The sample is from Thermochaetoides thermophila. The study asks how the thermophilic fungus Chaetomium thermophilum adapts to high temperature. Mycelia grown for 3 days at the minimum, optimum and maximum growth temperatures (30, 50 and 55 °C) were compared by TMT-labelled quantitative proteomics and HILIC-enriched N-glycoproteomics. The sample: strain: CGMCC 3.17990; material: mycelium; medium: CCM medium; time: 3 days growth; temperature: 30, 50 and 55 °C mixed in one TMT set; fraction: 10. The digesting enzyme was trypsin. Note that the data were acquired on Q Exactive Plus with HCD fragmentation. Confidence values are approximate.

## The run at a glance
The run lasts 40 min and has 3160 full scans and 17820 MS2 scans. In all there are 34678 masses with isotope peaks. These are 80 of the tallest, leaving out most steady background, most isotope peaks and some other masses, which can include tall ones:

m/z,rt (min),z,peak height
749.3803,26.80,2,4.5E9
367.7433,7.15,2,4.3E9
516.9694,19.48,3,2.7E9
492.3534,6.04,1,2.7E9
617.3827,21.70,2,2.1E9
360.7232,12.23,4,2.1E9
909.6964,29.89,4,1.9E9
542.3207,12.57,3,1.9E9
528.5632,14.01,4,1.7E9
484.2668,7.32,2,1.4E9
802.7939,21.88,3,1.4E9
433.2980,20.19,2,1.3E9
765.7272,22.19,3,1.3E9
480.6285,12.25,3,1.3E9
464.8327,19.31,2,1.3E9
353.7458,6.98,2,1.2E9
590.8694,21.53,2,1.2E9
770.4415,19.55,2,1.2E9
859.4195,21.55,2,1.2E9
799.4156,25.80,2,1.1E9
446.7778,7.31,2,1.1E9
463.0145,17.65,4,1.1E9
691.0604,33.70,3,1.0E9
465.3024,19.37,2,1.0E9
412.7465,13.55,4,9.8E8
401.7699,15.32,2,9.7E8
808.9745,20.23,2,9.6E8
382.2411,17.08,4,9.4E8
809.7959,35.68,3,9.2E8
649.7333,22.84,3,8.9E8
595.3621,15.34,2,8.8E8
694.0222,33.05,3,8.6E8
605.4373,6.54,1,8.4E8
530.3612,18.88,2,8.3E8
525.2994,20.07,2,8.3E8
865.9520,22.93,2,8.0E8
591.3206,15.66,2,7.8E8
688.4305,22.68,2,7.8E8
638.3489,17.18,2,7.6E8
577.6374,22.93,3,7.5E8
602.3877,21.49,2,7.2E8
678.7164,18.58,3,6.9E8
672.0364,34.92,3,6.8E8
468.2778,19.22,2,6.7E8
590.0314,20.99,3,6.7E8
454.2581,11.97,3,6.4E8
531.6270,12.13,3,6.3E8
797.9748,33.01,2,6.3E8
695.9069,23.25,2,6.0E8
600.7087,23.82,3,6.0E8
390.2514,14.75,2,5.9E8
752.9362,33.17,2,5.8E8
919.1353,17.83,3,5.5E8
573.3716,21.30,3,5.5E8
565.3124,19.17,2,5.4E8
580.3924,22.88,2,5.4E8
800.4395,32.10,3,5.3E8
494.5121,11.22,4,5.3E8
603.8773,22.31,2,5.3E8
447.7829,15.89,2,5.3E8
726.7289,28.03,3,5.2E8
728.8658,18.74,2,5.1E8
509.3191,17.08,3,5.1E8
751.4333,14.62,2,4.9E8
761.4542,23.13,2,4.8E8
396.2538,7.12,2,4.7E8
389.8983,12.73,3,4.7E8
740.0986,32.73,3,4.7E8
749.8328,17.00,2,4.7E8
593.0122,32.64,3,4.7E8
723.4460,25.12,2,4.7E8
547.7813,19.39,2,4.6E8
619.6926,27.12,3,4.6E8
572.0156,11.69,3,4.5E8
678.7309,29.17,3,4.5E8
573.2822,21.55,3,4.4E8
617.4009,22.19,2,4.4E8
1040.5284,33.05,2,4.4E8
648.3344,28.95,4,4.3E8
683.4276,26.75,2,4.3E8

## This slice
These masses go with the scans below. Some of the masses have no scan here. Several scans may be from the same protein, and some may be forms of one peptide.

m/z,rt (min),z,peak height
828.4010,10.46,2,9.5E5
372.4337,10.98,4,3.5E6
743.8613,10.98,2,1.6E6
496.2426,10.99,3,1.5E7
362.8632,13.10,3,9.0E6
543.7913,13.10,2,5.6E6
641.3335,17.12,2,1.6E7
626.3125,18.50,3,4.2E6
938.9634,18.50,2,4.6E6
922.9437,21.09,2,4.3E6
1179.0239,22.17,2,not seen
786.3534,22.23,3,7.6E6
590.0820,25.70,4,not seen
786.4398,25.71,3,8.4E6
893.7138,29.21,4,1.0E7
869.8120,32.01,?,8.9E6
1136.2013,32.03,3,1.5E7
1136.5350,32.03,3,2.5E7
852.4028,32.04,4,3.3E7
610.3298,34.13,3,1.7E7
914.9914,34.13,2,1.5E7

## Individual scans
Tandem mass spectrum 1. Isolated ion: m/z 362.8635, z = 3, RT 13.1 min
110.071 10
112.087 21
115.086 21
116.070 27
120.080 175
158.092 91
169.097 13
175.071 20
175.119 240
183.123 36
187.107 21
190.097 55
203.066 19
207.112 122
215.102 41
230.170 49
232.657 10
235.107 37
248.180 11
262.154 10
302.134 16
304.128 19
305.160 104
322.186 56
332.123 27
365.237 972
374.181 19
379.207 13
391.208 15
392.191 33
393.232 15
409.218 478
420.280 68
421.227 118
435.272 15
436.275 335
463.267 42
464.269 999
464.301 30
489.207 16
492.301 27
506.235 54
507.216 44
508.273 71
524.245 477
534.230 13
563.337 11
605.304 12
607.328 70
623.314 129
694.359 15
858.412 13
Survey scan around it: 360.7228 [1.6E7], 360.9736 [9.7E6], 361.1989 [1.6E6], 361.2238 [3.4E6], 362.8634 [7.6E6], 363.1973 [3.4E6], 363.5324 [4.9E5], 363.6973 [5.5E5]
ID: (+229.16)-AYVDSFR 95%
From: Glucoamylase (CTHT_0002240, G0RZA2, Chaetomium thermophilum)
Marked peaks:
ion	m/z
R-NH3 immonium	112.09
F immonium	120.08
y(1)-NH3	158.09
int. DS-CO	175.07
y(1)	175.12
int. VD-CO	187.11
int. DS	203.07
int. SF-CO	207.11
int. VD	215.10
tag ion	230.17
int. SF	235.11
int. VDS	302.13
y(2)-NH3	305.16
y(2)	322.19
y(3)-H2O	391.21
y(3)-NH3	392.19
y(3)	409.22
a(2)	436.28
b(2)	464.27
y(4)-H2O	506.24
y(4)-NH3	507.22
y(4)	524.25
b(3)	563.34
y(5)-H2O	605.30
y(5)	623.31

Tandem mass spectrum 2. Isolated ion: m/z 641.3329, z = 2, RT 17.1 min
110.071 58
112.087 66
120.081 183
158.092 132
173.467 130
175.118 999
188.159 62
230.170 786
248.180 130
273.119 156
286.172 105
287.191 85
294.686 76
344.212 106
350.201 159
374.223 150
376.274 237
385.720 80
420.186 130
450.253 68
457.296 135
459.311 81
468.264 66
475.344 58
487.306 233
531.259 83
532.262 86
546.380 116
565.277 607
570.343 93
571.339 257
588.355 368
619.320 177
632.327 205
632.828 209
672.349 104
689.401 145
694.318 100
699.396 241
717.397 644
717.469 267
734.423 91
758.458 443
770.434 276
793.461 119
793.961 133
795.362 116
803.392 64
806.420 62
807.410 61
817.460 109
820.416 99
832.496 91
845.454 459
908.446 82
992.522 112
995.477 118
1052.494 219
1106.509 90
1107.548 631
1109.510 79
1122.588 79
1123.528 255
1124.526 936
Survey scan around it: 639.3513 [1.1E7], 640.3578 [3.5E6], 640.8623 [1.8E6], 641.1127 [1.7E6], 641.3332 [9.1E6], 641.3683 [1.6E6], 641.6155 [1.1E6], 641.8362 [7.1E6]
ID: (+229.16)-GSLTEQFDR 99%
From: Glucoamylase (CTHT_0002240, G0RZA2, Chaetomium thermophilum)
Marked peaks:
ion	m/z
R-NH3 immonium	112.09
F immonium	120.08
y(1)-NH3	158.09
y(1)	175.12
tag ion	230.17
y(2)-NH3	273.12
b(1)	287.19
b(2)	374.22
y(3)-NH3	420.19
a(3)	459.31
b(3)	487.31
y(4)	565.28
b(4)-H2O	570.34
b(4)	588.36
parent-H2O²⁺	632.33
parent-H2O²⁺+i	632.83
a(5)	689.40
y(5)	694.32
b(5)	717.40
y(6)	795.36
a(6)	817.46
b(6)	845.45
y(7)	908.45
b(7)	992.52
y(8)	995.48
b(8)	1107.55

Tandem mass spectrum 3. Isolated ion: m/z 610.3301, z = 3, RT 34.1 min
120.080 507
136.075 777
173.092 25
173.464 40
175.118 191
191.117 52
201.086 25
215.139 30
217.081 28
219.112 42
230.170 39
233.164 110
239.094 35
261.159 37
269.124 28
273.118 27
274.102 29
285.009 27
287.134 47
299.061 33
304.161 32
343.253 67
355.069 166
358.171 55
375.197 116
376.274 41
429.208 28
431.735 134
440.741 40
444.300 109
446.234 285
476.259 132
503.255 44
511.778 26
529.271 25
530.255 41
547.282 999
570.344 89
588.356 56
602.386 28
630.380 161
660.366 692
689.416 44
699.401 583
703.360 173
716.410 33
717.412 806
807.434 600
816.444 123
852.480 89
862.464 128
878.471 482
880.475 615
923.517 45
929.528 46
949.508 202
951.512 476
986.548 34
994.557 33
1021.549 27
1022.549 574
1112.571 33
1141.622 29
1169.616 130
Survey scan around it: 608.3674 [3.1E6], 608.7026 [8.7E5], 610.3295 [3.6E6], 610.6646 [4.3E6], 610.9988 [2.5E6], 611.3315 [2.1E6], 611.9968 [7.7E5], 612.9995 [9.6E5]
ID: (+229.16)-LTWSYAAFITAAER 99%
From: Glucoamylase (CTHT_0002240, G0RZA2, Chaetomium thermophilum)
Marked peaks:
ion	m/z
F immonium	120.08
Y immonium	136.08
int. TA	173.09
y(1)	175.12
int. AF-CO	191.12
int. AE	201.09
int. IT	215.14
int. AF	219.11
tag ion	230.17
int. FI-CO	233.16
int. FI	261.16
y(2)-NH3	287.13
y(2)	304.16
b(1)	343.25
y(3)-NH3	358.17
y(3)	375.20
y(4)-NH3	429.21
b(2)	444.30
y(4)	446.23
y(5)-H2O	529.27
y(5)-NH3	530.26
y(5)	547.28
a(3)	602.39
b(3)	630.38
y(6)	660.37
a(4)	689.42
b(4)-H2O	699.40
b(4)	717.41
y(7)	807.43
a(5)	852.48
b(5)-H2O	862.46
y(8)	878.47
b(5)	880.48
a(6)	923.52
y(9)	949.51
b(6)	951.51
a(7)	994.56
b(7)	1022.55
y(10)	1112.57
a(8)	1141.62
b(8)	1169.62

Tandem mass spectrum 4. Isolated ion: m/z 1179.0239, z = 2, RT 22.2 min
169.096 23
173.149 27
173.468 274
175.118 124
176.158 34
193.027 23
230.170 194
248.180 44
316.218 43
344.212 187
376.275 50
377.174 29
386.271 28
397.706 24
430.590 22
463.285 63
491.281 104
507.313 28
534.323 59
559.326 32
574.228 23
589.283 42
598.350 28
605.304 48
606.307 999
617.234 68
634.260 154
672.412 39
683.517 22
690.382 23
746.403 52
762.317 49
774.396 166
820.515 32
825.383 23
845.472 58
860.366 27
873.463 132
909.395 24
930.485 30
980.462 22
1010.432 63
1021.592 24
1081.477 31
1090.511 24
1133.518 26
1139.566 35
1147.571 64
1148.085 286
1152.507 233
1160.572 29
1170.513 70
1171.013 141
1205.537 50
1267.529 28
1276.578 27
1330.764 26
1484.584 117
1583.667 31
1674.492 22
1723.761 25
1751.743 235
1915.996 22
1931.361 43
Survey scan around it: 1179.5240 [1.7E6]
ID: (+229.16)-NFDPAVGC(+57.02)DAATFQPC(+57.02)SDR 99%
From: Glucoamylase (CTHT_0002240, G0RZA2, Chaetomium thermophilum)
Marked peaks:
ion	m/z
int. PA	169.10
y(1)	175.12
tag ion	230.17
a(1)	316.22
b(1)	344.21
y(3)	377.17
a(2)	463.29
b(2)	491.28
b(3)-NH3	589.28
b(3)	606.31
y(5)-NH3	617.23
y(5)	634.26
a(5)	746.40
y(6)	762.32
b(5)	774.40
a(6)	845.47
b(6)	873.46
b(7)	930.49
y(8)	1010.43
y(9)	1081.48
b(8)	1090.51
y(10)	1152.51
parent-NH3²⁺	1170.51
parent-NH3²⁺+i	1171.01
b(9)	1205.54
y(11)	1267.53
b(10)	1276.58
y(13)	1484.58
y(16)	1751.74

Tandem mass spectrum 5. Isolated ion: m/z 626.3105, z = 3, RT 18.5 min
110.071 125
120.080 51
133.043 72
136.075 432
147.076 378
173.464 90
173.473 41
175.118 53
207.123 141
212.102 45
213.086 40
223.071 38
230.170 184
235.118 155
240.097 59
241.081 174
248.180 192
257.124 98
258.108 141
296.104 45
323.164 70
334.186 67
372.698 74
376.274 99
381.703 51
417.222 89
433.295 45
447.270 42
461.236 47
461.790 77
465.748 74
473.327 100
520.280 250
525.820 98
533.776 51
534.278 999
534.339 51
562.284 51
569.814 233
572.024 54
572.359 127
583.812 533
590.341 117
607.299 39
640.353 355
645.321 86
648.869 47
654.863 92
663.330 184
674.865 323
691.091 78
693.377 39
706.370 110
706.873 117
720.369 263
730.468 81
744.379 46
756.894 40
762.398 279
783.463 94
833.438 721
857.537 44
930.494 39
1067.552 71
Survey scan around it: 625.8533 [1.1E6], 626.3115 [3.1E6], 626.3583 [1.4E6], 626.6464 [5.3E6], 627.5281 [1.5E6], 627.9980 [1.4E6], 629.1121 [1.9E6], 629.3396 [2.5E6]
ID: (+229.16)-AC(+57.02)TTVAPHVLC(+57.02)YQQ 99%
From: Glucoamylase (CTHT_0002240, G0RZA2, Chaetomium thermophilum)
Marked peaks:
ion	m/z
H immonium	110.07
C(cam) immonium	133.04
Y immonium	136.08
y(1)	147.08
int. PH-CO	207.12
tag ion	230.17
int. PH	235.12
y(2)-H2O	257.12
y(2)-NH3	258.11
int. PHV	334.19
int. PHVL	447.27
b(2)	461.24
b(8)²⁺	534.28
b(3)	562.28
b(9)²⁺	583.81
int. PHVLC(+57.02)	607.30
b(10)²⁺	640.35
b(4)-H2O	645.32
b(4)	663.33
b(11)²⁺	720.37
b(5)	762.40
b(6)	833.44
b(7)	930.49
b(8)	1067.55

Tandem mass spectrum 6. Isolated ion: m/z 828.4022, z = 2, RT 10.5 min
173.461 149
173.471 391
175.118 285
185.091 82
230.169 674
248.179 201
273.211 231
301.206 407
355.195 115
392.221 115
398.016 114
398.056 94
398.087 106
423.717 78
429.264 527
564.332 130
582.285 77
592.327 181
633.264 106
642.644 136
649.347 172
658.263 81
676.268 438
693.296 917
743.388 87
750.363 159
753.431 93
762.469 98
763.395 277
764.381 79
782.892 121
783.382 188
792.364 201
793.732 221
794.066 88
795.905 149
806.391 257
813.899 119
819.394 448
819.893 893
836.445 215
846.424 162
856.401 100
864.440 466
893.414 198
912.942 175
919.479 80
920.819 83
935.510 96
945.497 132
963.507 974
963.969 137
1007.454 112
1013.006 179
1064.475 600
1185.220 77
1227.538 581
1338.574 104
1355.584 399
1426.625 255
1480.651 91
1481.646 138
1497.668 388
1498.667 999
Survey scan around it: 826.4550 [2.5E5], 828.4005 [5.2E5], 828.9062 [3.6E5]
ID: (+229.16)-AQYGNTVPSSC(+57.02)SR 99%
From: Glucoamylase (CTHT_0002240, G0RZA2, Chaetomium thermophilum)
Marked peaks:
ion	m/z
y(1)	175.12
int. PS	185.09
tag ion	230.17
a(1)	273.21
b(1)	301.21
b(2)	429.26
a(3)	564.33
b(3)	592.33
b(4)	649.35
y(6)-NH3	676.27
y(6)	693.30
b(5)	763.40
y(7)	792.36
parent-H2O²⁺	819.39
parent-NH3²⁺	819.89
a(6)	836.45
b(6)-H2O	846.42
b(6)	864.44
y(8)	893.41
a(7)	935.51
b(7)-H2O	945.50
b(7)	963.51
y(9)	1007.45
y(10)	1064.48
y(11)	1227.54
y(12)-NH3	1338.57
y(12)	1355.58

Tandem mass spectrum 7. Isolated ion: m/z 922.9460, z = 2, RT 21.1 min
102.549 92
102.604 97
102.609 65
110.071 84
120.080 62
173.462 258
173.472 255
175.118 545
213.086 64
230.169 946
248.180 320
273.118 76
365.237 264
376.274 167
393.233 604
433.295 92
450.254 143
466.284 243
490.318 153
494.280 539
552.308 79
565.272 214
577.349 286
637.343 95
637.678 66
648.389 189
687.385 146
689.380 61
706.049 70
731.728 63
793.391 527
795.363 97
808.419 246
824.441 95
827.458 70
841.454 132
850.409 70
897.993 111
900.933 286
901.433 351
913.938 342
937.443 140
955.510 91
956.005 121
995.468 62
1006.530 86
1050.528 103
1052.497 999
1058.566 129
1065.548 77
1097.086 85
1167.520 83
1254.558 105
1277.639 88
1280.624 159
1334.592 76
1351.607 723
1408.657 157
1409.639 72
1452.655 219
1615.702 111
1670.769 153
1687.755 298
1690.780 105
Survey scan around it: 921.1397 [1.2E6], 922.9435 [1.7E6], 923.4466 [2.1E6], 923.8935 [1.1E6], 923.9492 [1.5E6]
Compared with scan 2, the neutral mass is about 563.23 Da heavier. Recurring here: scan 2's y(1), y(4), y(6) and y(8). Shifted by that mass: scan 2's b(1) to 850.41 (b(6) here), b(2) to 937.44 (b(7) here), b(3) to 1050.53 (b(8) here), b(5) to 1280.62 (b(10) here), b(8) to 1670.77 (b(13) here).
ID: (+229.16)-YTPSDGSLTEQFDR 99%
From: Glucoamylase (CTHT_0002240, G0RZA2, Chaetomium thermophilum)
Marked peaks:
ion	m/z
F immonium	120.08
y(1)	175.12
tag ion	230.17
y(2)-NH3	273.12
a(1)	365.24
b(1)	393.23
a(2)	466.28
b(2)	494.28
y(4)	565.27
b(5)	793.39
y(6)	795.36
b(6)	850.41
parent-H2O²⁺	913.94
b(7)	937.44
y(8)	995.47
b(8)	1050.53
y(9)	1052.50
y(10)	1167.52
y(11)	1254.56
b(10)	1280.62
y(12)-NH3	1334.59
y(12)	1351.61
y(13)	1452.66
b(13)	1670.77

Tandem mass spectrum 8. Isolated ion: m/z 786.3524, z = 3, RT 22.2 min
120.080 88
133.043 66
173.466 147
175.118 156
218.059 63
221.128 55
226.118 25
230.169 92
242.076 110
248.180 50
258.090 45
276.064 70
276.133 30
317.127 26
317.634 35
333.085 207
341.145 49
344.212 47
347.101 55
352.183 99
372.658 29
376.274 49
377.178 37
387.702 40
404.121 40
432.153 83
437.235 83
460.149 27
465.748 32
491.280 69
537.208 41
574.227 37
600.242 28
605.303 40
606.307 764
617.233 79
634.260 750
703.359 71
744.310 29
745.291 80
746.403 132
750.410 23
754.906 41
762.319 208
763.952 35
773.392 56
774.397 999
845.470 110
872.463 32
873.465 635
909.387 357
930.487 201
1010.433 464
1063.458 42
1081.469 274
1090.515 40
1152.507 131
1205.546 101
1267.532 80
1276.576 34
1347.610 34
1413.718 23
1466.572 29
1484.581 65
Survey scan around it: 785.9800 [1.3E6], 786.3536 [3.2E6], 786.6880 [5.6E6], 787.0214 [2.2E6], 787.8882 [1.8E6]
The same neutral mass as scan 4, in a different charge state and at about the same time. Shared peaks include that scan's y(3), y(5), y(6), y(8), y(9), y(10), y(11) and y(13).
ID: (+229.16)-NFDPAVGC(+57.02)DAATFQPC(+57.02)SDR 99%
From: Glucoamylase (CTHT_0002240, G0RZA2, Chaetomium thermophilum)
Marked peaks:
ion	m/z
F immonium	120.08
C(cam) immonium	133.04
y(1)	175.12
int. GC(+57.02)	218.06
int. QP	226.12
tag ion	230.17
int. PC(+57.02)	258.09
int. C(+57.02)D	276.06
int. FQ	276.13
int. VGC(+57.02)	317.13
y(5)²⁺	317.63
int. GC(+57.02)D	333.09
b(1)	344.21
int. C(+57.02)DA	347.10
y(6)-H2O²⁺	372.66
y(3)	377.18
int. GC(+57.02)DA	404.12
int. VGC(+57.02)D	432.15
int. PC(+57.02)SD	460.15
b(2)	491.28
y(4)	537.21
int. PAVGC(+57.02)D	600.24
b(3)	606.31
y(5)-NH3	617.23
y(5)	634.26
b(4)	703.36
y(6)-H2O	744.31
y(6)-NH3	745.29
a(5)	746.40
y(6)	762.32
b(5)	774.40
a(6)	845.47
b(6)	873.47
y(7)	909.39
b(7)	930.49
y(8)	1010.43
y(9)-H2O	1063.46
y(9)	1081.47
b(8)	1090.52
y(10)	1152.51
b(9)	1205.55
y(11)	1267.53
b(10)	1276.58
b(11)	1347.61
y(13)-H2O	1466.57
y(13)	1484.58

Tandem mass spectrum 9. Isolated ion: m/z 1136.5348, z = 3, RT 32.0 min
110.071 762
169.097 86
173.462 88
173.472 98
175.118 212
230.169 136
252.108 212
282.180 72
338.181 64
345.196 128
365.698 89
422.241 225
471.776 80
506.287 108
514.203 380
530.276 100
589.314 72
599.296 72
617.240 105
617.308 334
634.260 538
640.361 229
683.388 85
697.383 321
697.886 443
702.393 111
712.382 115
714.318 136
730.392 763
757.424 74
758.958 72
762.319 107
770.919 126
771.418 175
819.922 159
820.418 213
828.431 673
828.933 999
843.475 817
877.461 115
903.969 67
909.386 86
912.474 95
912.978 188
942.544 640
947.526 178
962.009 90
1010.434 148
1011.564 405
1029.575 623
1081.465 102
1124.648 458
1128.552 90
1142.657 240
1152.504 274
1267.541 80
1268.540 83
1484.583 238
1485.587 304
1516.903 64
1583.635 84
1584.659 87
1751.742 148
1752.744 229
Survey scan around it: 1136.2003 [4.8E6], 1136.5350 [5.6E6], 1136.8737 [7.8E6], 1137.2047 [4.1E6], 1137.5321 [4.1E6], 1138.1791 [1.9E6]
ID: (+229.16)-DANSILVSIHNFDPAVGC(+57.02)DAATFQPC(+57.02)SDR isolated at M+1 90%
From: Glucoamylase (CTHT_0002240, G0RZA2, Chaetomium thermophilum)
Marked peaks:
ion	m/z
H immonium	110.07
int. PA	169.10
y(1)	175.12
tag ion	230.17
int. HN	252.11
int. SIH	338.18
b(1)	345.20
int. HNFD	514.20
b(3)	530.28
a(4)	589.31
b(4)-H2O	599.30
b(4)	617.31
y(5)	634.26
b(10)²⁺	640.36
b(11)²⁺	697.38
b(11)²⁺+i	697.89
a(5)	702.39
b(5)-H2O	712.38
b(5)	730.39
y(6)	762.32
b(12)²⁺	770.92
b(12)²⁺+i	771.42
b(13)-NH3²⁺	819.92
b(13)-NH3²⁺+i	820.42
b(13)²⁺	828.43
b(13)²⁺+i	828.93
b(6)	843.48
b(15)-NH3²⁺	903.97
y(7)	909.39
b(15)²⁺	912.47
b(15)²⁺+i	912.98
b(7)	942.54
b(16)²⁺	962.01
y(8)	1010.43
b(8)-H2O	1011.56
b(8)	1029.58
y(9)	1081.47
b(9)-H2O	1124.65
b(9)	1142.66
y(10)	1152.50
y(11)	1267.54
y(11)+i	1268.54
y(13)	1484.58
y(13)+i	1485.59
y(16)	1751.74
y(16)+i	1752.74

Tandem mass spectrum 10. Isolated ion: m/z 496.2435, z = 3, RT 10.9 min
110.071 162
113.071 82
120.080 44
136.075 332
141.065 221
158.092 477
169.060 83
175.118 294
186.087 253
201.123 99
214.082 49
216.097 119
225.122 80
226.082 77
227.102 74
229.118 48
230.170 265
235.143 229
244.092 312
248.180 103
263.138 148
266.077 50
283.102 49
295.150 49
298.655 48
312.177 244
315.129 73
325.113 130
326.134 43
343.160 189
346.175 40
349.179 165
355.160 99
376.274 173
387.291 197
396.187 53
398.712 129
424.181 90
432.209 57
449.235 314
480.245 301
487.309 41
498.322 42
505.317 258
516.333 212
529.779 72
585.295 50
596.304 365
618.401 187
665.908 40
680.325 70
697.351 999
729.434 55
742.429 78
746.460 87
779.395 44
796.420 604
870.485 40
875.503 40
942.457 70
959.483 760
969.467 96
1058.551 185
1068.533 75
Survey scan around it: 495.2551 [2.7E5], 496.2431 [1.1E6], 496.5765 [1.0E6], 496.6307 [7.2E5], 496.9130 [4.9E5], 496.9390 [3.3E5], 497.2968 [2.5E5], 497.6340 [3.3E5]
ID: NANEVYVTFHHR 99%
From: Glucoamylase (CTHT_0002240, G0RZA2, Chaetomium thermophilum)
Marked peaks:
ion	m/z
H immonium	110.07
F immonium	120.08
Y immonium	136.08
a(2)	158.09
b(2)-NH3	169.06
y(1)	175.12
b(2)	186.09
int. VT	201.12
int. NE-CO	216.10
y(3)²⁺	225.12
int. NE-H2O	226.08
int. EV	229.12
int. VY-CO	235.14
int. NE	244.09
int. VY	263.14
b(3)-NH3	283.10
y(2)-NH3	295.15
y(4)²⁺	298.66
y(2)	312.18
int. ANE	315.13
int. NEV	343.16
y(5)²⁺	349.18
y(6)²⁺	398.71
y(3)-NH3	432.21
y(3)	449.24
y(7)²⁺	480.25
y(8)²⁺	529.78
y(9)-H2O²⁺	585.30
y(4)	596.30
y(5)-NH3	680.33
y(5)	697.35
y(6)-NH3	779.40
y(6)	796.42
y(7)-NH3	942.46
y(7)	959.48
y(8)	1058.55

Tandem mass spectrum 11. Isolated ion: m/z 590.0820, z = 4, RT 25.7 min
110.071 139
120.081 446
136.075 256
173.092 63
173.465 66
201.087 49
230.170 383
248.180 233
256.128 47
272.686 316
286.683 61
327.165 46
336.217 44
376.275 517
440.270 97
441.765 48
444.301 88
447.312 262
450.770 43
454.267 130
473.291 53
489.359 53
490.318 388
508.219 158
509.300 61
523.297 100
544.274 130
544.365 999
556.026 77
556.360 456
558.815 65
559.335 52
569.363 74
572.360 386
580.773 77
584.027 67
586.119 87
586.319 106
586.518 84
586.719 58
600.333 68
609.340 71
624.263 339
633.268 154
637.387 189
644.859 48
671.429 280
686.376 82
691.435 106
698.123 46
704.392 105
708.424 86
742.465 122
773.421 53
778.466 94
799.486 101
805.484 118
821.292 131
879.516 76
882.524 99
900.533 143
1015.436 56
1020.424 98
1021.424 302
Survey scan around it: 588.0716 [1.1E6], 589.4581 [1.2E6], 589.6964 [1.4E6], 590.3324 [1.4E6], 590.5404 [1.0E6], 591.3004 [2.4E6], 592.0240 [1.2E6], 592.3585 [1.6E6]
ID: (+229.16)-TLQVAGTYATATATSFPAK(+229.16) 99%
From: Glucoamylase (CTHT_0002240, G0RZA2, Chaetomium thermophilum)
Marked peaks:
ion	m/z
F immonium	120.08
Y immonium	136.08
int. AT	173.09
tag ion	230.17
y(3)²⁺	272.69
y(1)	376.28
b(2)	444.30
y(2)	447.31
y(3)	544.37
b(3)	572.36
b(4)	671.43
y(4)	691.44
b(5)	742.47
y(5)	778.47
b(6)	799.49
y(6)	879.52
b(7)-H2O	882.52
b(7)	900.53

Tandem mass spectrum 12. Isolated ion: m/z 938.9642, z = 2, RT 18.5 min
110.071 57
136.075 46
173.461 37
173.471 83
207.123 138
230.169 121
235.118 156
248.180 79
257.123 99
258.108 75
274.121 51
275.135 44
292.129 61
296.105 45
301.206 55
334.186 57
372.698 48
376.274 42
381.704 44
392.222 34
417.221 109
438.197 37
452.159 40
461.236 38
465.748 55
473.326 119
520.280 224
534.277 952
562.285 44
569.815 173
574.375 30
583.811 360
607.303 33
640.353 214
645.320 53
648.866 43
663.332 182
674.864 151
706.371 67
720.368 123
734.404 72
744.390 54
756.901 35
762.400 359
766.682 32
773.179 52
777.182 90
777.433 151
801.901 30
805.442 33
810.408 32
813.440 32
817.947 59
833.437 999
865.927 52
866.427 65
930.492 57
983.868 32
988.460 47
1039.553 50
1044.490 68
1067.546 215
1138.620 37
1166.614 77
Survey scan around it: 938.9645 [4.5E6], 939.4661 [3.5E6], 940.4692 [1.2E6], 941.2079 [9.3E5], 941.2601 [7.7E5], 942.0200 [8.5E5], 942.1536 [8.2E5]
Same neutral mass as scan 5, at another charge and at about the same time. Recurring here: that scan's b(5), b(6), b(7), b(8), b(8)²⁺, b(9)²⁺, b(10)²⁺ and b(11)²⁺.
ID: (+229.16)-AC(+57.02)TTVAPHVLC(+57.02)YQQ 99%
From: Glucoamylase (CTHT_0002240, G0RZA2, Chaetomium thermophilum)
Marked peaks:
ion	m/z
H immonium	110.07
Y immonium	136.08
int. PH-CO	207.12
tag ion	230.17
int. PH	235.12
y(2)-H2O	257.12
y(2)-NH3	258.11
int. LC(+57.02)	274.12
y(2)	275.14
int. YQ	292.13
b(1)	301.21
int. PHV	334.19
y(3)	438.20
int. C(+57.02)YQ	452.16
b(2)	461.24
b(8)²⁺	534.28
b(3)	562.29
b(9)²⁺	583.81
int. PHVLC(+57.02)	607.30
b(10)²⁺	640.35
b(4)-H2O	645.32
b(4)	663.33
b(11)²⁺	720.37
a(5)	734.40
b(5)-H2O	744.39
b(5)	762.40
b(12)²⁺	801.90
a(6)	805.44
b(6)	833.44
b(13)²⁺	865.93
b(13)²⁺+i	866.43
b(7)	930.49
a(8)	1039.55
y(8)	1044.49
b(8)	1067.55
a(9)	1138.62
b(9)	1166.61

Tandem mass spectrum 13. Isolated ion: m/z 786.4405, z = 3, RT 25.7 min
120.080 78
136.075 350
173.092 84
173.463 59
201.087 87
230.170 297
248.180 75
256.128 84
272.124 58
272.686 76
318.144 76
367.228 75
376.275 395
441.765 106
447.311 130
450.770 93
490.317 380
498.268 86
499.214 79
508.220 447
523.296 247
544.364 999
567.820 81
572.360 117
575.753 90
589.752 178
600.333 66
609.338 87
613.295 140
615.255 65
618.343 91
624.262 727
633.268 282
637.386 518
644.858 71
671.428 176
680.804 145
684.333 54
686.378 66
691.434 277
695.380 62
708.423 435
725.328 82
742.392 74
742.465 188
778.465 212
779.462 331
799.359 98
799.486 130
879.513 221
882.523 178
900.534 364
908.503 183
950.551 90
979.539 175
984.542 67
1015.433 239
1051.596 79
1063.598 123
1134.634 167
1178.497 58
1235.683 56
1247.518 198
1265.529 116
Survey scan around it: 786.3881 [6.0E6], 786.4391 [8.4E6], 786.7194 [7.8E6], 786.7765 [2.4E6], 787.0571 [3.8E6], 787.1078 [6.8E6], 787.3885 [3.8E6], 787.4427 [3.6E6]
Same neutral mass as scan 11, at another charge and at about the same time. Shared peaks include that scan's b(7), y(1), y(2), y(3), y(3)²⁺, y(4), y(5) and y(6).
ID: (+229.16)-TLQVAGTYATATATSFPAK(+229.16) 99%
From: Glucoamylase (CTHT_0002240, G0RZA2, Chaetomium thermophilum)
Marked peaks:
ion	m/z
F immonium	120.08
Y immonium	136.08
tag ion	230.17
y(3)²⁺	272.69
y(1)	376.28
y(2)	447.31
y(3)	544.36
b(3)	572.36
b(4)	671.43
y(4)	691.43
b(5)	742.47
y(5)	778.47
b(6)	799.49
y(6)	879.51
b(7)-H2O	882.52
b(7)	900.53
y(7)	950.55
y(8)	1051.60
b(8)	1063.60
b(9)	1134.63
b(10)	1235.68

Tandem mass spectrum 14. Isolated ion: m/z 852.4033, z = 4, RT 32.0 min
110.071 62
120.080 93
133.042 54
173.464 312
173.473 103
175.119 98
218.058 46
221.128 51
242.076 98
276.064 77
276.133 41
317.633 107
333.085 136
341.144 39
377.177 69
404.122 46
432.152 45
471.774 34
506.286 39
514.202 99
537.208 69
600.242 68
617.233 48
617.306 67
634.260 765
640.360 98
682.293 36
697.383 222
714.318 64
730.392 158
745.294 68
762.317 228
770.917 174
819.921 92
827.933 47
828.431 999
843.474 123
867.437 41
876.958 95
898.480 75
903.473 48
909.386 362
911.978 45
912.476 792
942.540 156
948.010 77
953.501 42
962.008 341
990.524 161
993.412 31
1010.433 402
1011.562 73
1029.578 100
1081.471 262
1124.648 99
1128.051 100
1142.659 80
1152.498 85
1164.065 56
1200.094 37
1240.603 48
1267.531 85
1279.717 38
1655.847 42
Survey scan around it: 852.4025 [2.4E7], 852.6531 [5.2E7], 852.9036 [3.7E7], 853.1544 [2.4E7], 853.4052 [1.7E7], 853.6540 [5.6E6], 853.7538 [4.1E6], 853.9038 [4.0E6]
Compared with scan 8, the neutral mass is about 1049.55 Da heavier. Shared peaks include scan 8's y(5), y(5)²⁺, y(6), y(7), y(8), y(9), y(10) and y(11). Shifted by that mass: that scan's b(3) to 1655.85 (b(13) here).
ID: (+229.16)-DANSILVSIHNFDPAVGC(+57.02)DAATFQPC(+57.02)SDR 99%
From: Glucoamylase (CTHT_0002240, G0RZA2, Chaetomium thermophilum)
Marked peaks:
ion	m/z
H immonium	110.07
F immonium	120.08
C(cam) immonium	133.04
y(1)	175.12
int. GC(+57.02)	218.06
int. C(+57.02)D	276.06
int. FQ	276.13
y(5)²⁺	317.63
int. GC(+57.02)D	333.09
y(3)	377.18
int. GC(+57.02)DA	404.12
int. VGC(+57.02)D	432.15
int. HNFD	514.20
y(4)	537.21
int. PAVGC(+57.02)D	600.24
y(5)-NH3	617.23
b(4)	617.31
y(5)	634.26
b(10)²⁺	640.36
b(11)²⁺	697.38
b(5)	730.39
y(6)-NH3	745.29
y(6)	762.32
b(12)²⁺	770.92
b(13)-NH3²⁺	819.92
b(13)²⁺	828.43
b(6)	843.47
b(14)²⁺	876.96
b(15)-H2O²⁺	903.47
y(7)	909.39
b(15)²⁺	912.48
b(7)	942.54
b(16)-NH3²⁺	953.50
b(16)²⁺	962.01
b(17)²⁺	990.52
y(8)-NH3	993.41
y(8)	1010.43
b(8)-H2O	1011.56
b(8)	1029.58
y(9)	1081.47
b(9)-H2O	1124.65
b(19)²⁺	1128.05
b(9)	1142.66
y(10)	1152.50
b(22)-H2O²⁺	1240.60
y(11)	1267.53
b(10)	1279.72
b(13)	1655.85

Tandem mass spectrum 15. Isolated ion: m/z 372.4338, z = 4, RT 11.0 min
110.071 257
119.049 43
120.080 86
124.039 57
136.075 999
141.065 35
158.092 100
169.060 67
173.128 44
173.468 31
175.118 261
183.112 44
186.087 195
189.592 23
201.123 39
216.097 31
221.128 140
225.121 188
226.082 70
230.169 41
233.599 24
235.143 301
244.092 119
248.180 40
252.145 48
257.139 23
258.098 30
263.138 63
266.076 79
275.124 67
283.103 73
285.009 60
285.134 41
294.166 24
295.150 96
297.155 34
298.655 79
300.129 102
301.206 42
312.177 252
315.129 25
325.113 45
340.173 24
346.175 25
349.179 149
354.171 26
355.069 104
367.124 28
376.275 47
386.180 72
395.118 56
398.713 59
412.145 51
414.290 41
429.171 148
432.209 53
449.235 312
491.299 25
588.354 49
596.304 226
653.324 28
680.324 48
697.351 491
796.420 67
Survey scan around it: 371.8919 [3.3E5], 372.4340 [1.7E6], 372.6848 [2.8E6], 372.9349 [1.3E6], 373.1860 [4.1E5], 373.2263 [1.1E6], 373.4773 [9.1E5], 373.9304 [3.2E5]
The same neutral mass as scan 10, in a different charge state and at about the same time. The peaks in common include that scan's y(3), y(3)²⁺, y(4), y(4)²⁺, y(5), y(5)²⁺, y(6) and y(6)²⁺.
ID: NANEVYVTFHHR 99%
From: Glucoamylase (CTHT_0002240, G0RZA2, Chaetomium thermophilum)
Marked peaks:
ion	m/z
H immonium	110.07
F immonium	120.08
Y immonium	136.08
a(2)	158.09
b(2)-NH3	169.06
int. VT-CO	173.13
y(1)	175.12
int. VT-H2O	183.11
b(2)	186.09
int. VT	201.12
int. NE-CO	216.10
y(3)²⁺	225.12
int. NE-H2O	226.08
int. VY-CO	235.14
int. NE	244.09
int. FH-CO	257.14
int. VY	263.14
int. HH	275.12
b(3)-NH3	283.10
int. FH	285.13
y(2)-H2O	294.17
y(2)-NH3	295.15
y(4)²⁺	298.66
b(3)	300.13
y(2)	312.18
int. ANE	315.13
y(5)-H2O²⁺	340.17
y(5)²⁺	349.18
int. TFH	386.18
y(6)²⁺	398.71
b(4)-NH3	412.15
b(4)	429.17
y(3)-NH3	432.21
y(3)	449.24
y(4)	596.30
y(5)-NH3	680.32
y(5)	697.35
y(6)	796.42

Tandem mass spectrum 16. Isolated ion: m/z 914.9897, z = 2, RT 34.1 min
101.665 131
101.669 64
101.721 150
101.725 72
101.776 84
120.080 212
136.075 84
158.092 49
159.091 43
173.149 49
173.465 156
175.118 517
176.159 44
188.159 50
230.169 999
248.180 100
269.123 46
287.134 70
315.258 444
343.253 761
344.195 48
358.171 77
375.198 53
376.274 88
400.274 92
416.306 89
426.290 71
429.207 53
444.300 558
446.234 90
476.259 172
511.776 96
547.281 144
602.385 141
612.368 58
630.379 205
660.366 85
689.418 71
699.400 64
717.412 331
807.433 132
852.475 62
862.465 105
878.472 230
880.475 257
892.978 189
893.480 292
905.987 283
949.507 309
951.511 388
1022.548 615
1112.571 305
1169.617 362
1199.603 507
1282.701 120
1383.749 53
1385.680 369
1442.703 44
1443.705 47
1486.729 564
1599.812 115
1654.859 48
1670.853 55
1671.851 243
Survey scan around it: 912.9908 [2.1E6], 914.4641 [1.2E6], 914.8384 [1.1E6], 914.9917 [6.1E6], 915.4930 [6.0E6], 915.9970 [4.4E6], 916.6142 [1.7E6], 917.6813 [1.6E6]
The same neutral mass as scan 3, in a different charge state and at about the same time. Recurring here: that scan's y(3), y(4), y(5), y(6), y(7), y(8), y(9) and y(10).
ID: (+229.16)-LTWSYAAFITAAER 99%
From: Glucoamylase (CTHT_0002240, G0RZA2, Chaetomium thermophilum)
Marked peaks:
ion	m/z
F immonium	120.08
Y immonium	136.08
y(1)-NH3	158.09
W immonium	159.09
y(1)	175.12
tag ion	230.17
y(2)-NH3	287.13
a(1)	315.26
b(1)	343.25
y(3)-NH3	358.17
y(3)	375.20
a(2)	416.31
b(2)-H2O	426.29
y(4)-NH3	429.21
b(2)	444.30
y(4)	446.23
y(5)	547.28
a(3)	602.39
b(3)-H2O	612.37
b(3)	630.38
y(6)	660.37
a(4)	689.42
b(4)-H2O	699.40
b(4)	717.41
y(7)	807.43
a(5)	852.48
b(5)-H2O	862.47
y(8)	878.47
b(5)	880.48
parent-H2O²⁺	905.99
y(9)	949.51
b(6)	951.51
b(7)	1022.55
y(10)	1112.57
b(8)	1169.62
y(11)	1199.60
b(9)	1282.70
b(10)	1383.75
y(12)	1385.68
y(13)	1486.73
b(13)	1654.86

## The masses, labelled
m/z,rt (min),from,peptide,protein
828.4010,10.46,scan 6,(+229.16)-AQYGNTVPSSC(+57.02)SR,Glucoamylase (G0RZA2)
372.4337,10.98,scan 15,NANEVYVTFHHR,Glucoamylase (G0RZA2)
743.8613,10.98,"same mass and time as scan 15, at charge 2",NANEVYVTFHHR,Glucoamylase (G0RZA2)
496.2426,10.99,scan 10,NANEVYVTFHHR,Glucoamylase (G0RZA2)
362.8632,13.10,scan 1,(+229.16)-AYVDSFR,Glucoamylase (G0RZA2)
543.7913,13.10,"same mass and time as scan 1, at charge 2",(+229.16)-AYVDSFR,Glucoamylase (G0RZA2)
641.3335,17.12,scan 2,(+229.16)-GSLTEQFDR,Glucoamylase (G0RZA2)
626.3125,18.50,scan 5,(+229.16)-AC(+57.02)TTVAPHVLC(+57.02)YQQ,Glucoamylase (G0RZA2)
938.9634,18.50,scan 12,(+229.16)-AC(+57.02)TTVAPHVLC(+57.02)YQQ,Glucoamylase (G0RZA2)
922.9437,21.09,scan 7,(+229.16)-YTPSDGSLTEQFDR,Glucoamylase (G0RZA2)
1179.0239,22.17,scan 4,(+229.16)-NFDPAVGC(+57.02)DAATFQPC(+57.02)SDR,Glucoamylase (G0RZA2)
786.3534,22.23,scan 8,(+229.16)-NFDPAVGC(+57.02)DAATFQPC(+57.02)SDR,Glucoamylase (G0RZA2)
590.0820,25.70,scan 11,(+229.16)-TLQVAGTYATATATSFPAK(+229.16),Glucoamylase (G0RZA2)
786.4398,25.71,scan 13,(+229.16)-TLQVAGTYATATATSFPAK(+229.16),Glucoamylase (G0RZA2)
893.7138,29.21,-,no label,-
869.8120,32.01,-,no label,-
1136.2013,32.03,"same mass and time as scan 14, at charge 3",(+229.16)-DANSILVSIHNFDPAVGC(+57.02)DAATFQPC(+57.02)SDR,Glucoamylase (G0RZA2)
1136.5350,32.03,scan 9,(+229.16)-DANSILVSIHNFDPAVGC(+57.02)DAATFQPC(+57.02)SDR isolated at M+1,Glucoamylase (G0RZA2)
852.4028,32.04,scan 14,(+229.16)-DANSILVSIHNFDPAVGC(+57.02)DAATFQPC(+57.02)SDR,Glucoamylase (G0RZA2)
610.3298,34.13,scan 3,(+229.16)-LTWSYAAFITAAER,Glucoamylase (G0RZA2)
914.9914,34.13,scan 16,(+229.16)-LTWSYAAFITAAER,Glucoamylase (G0RZA2)

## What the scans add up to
- Scans 1, 2, 3, 4, 5, 6, 7, 8, 9, 10, 11, 12, 13, 14, 15 and 16: 10 peptides of Glucoamylase (CTHT_0002240, G0RZA2, Chaetomium thermophilum). These scans cover residues 279-292, 316-344, 351-357, 462-475, 486-499, 510-541 and 561-572 of its 667 residues.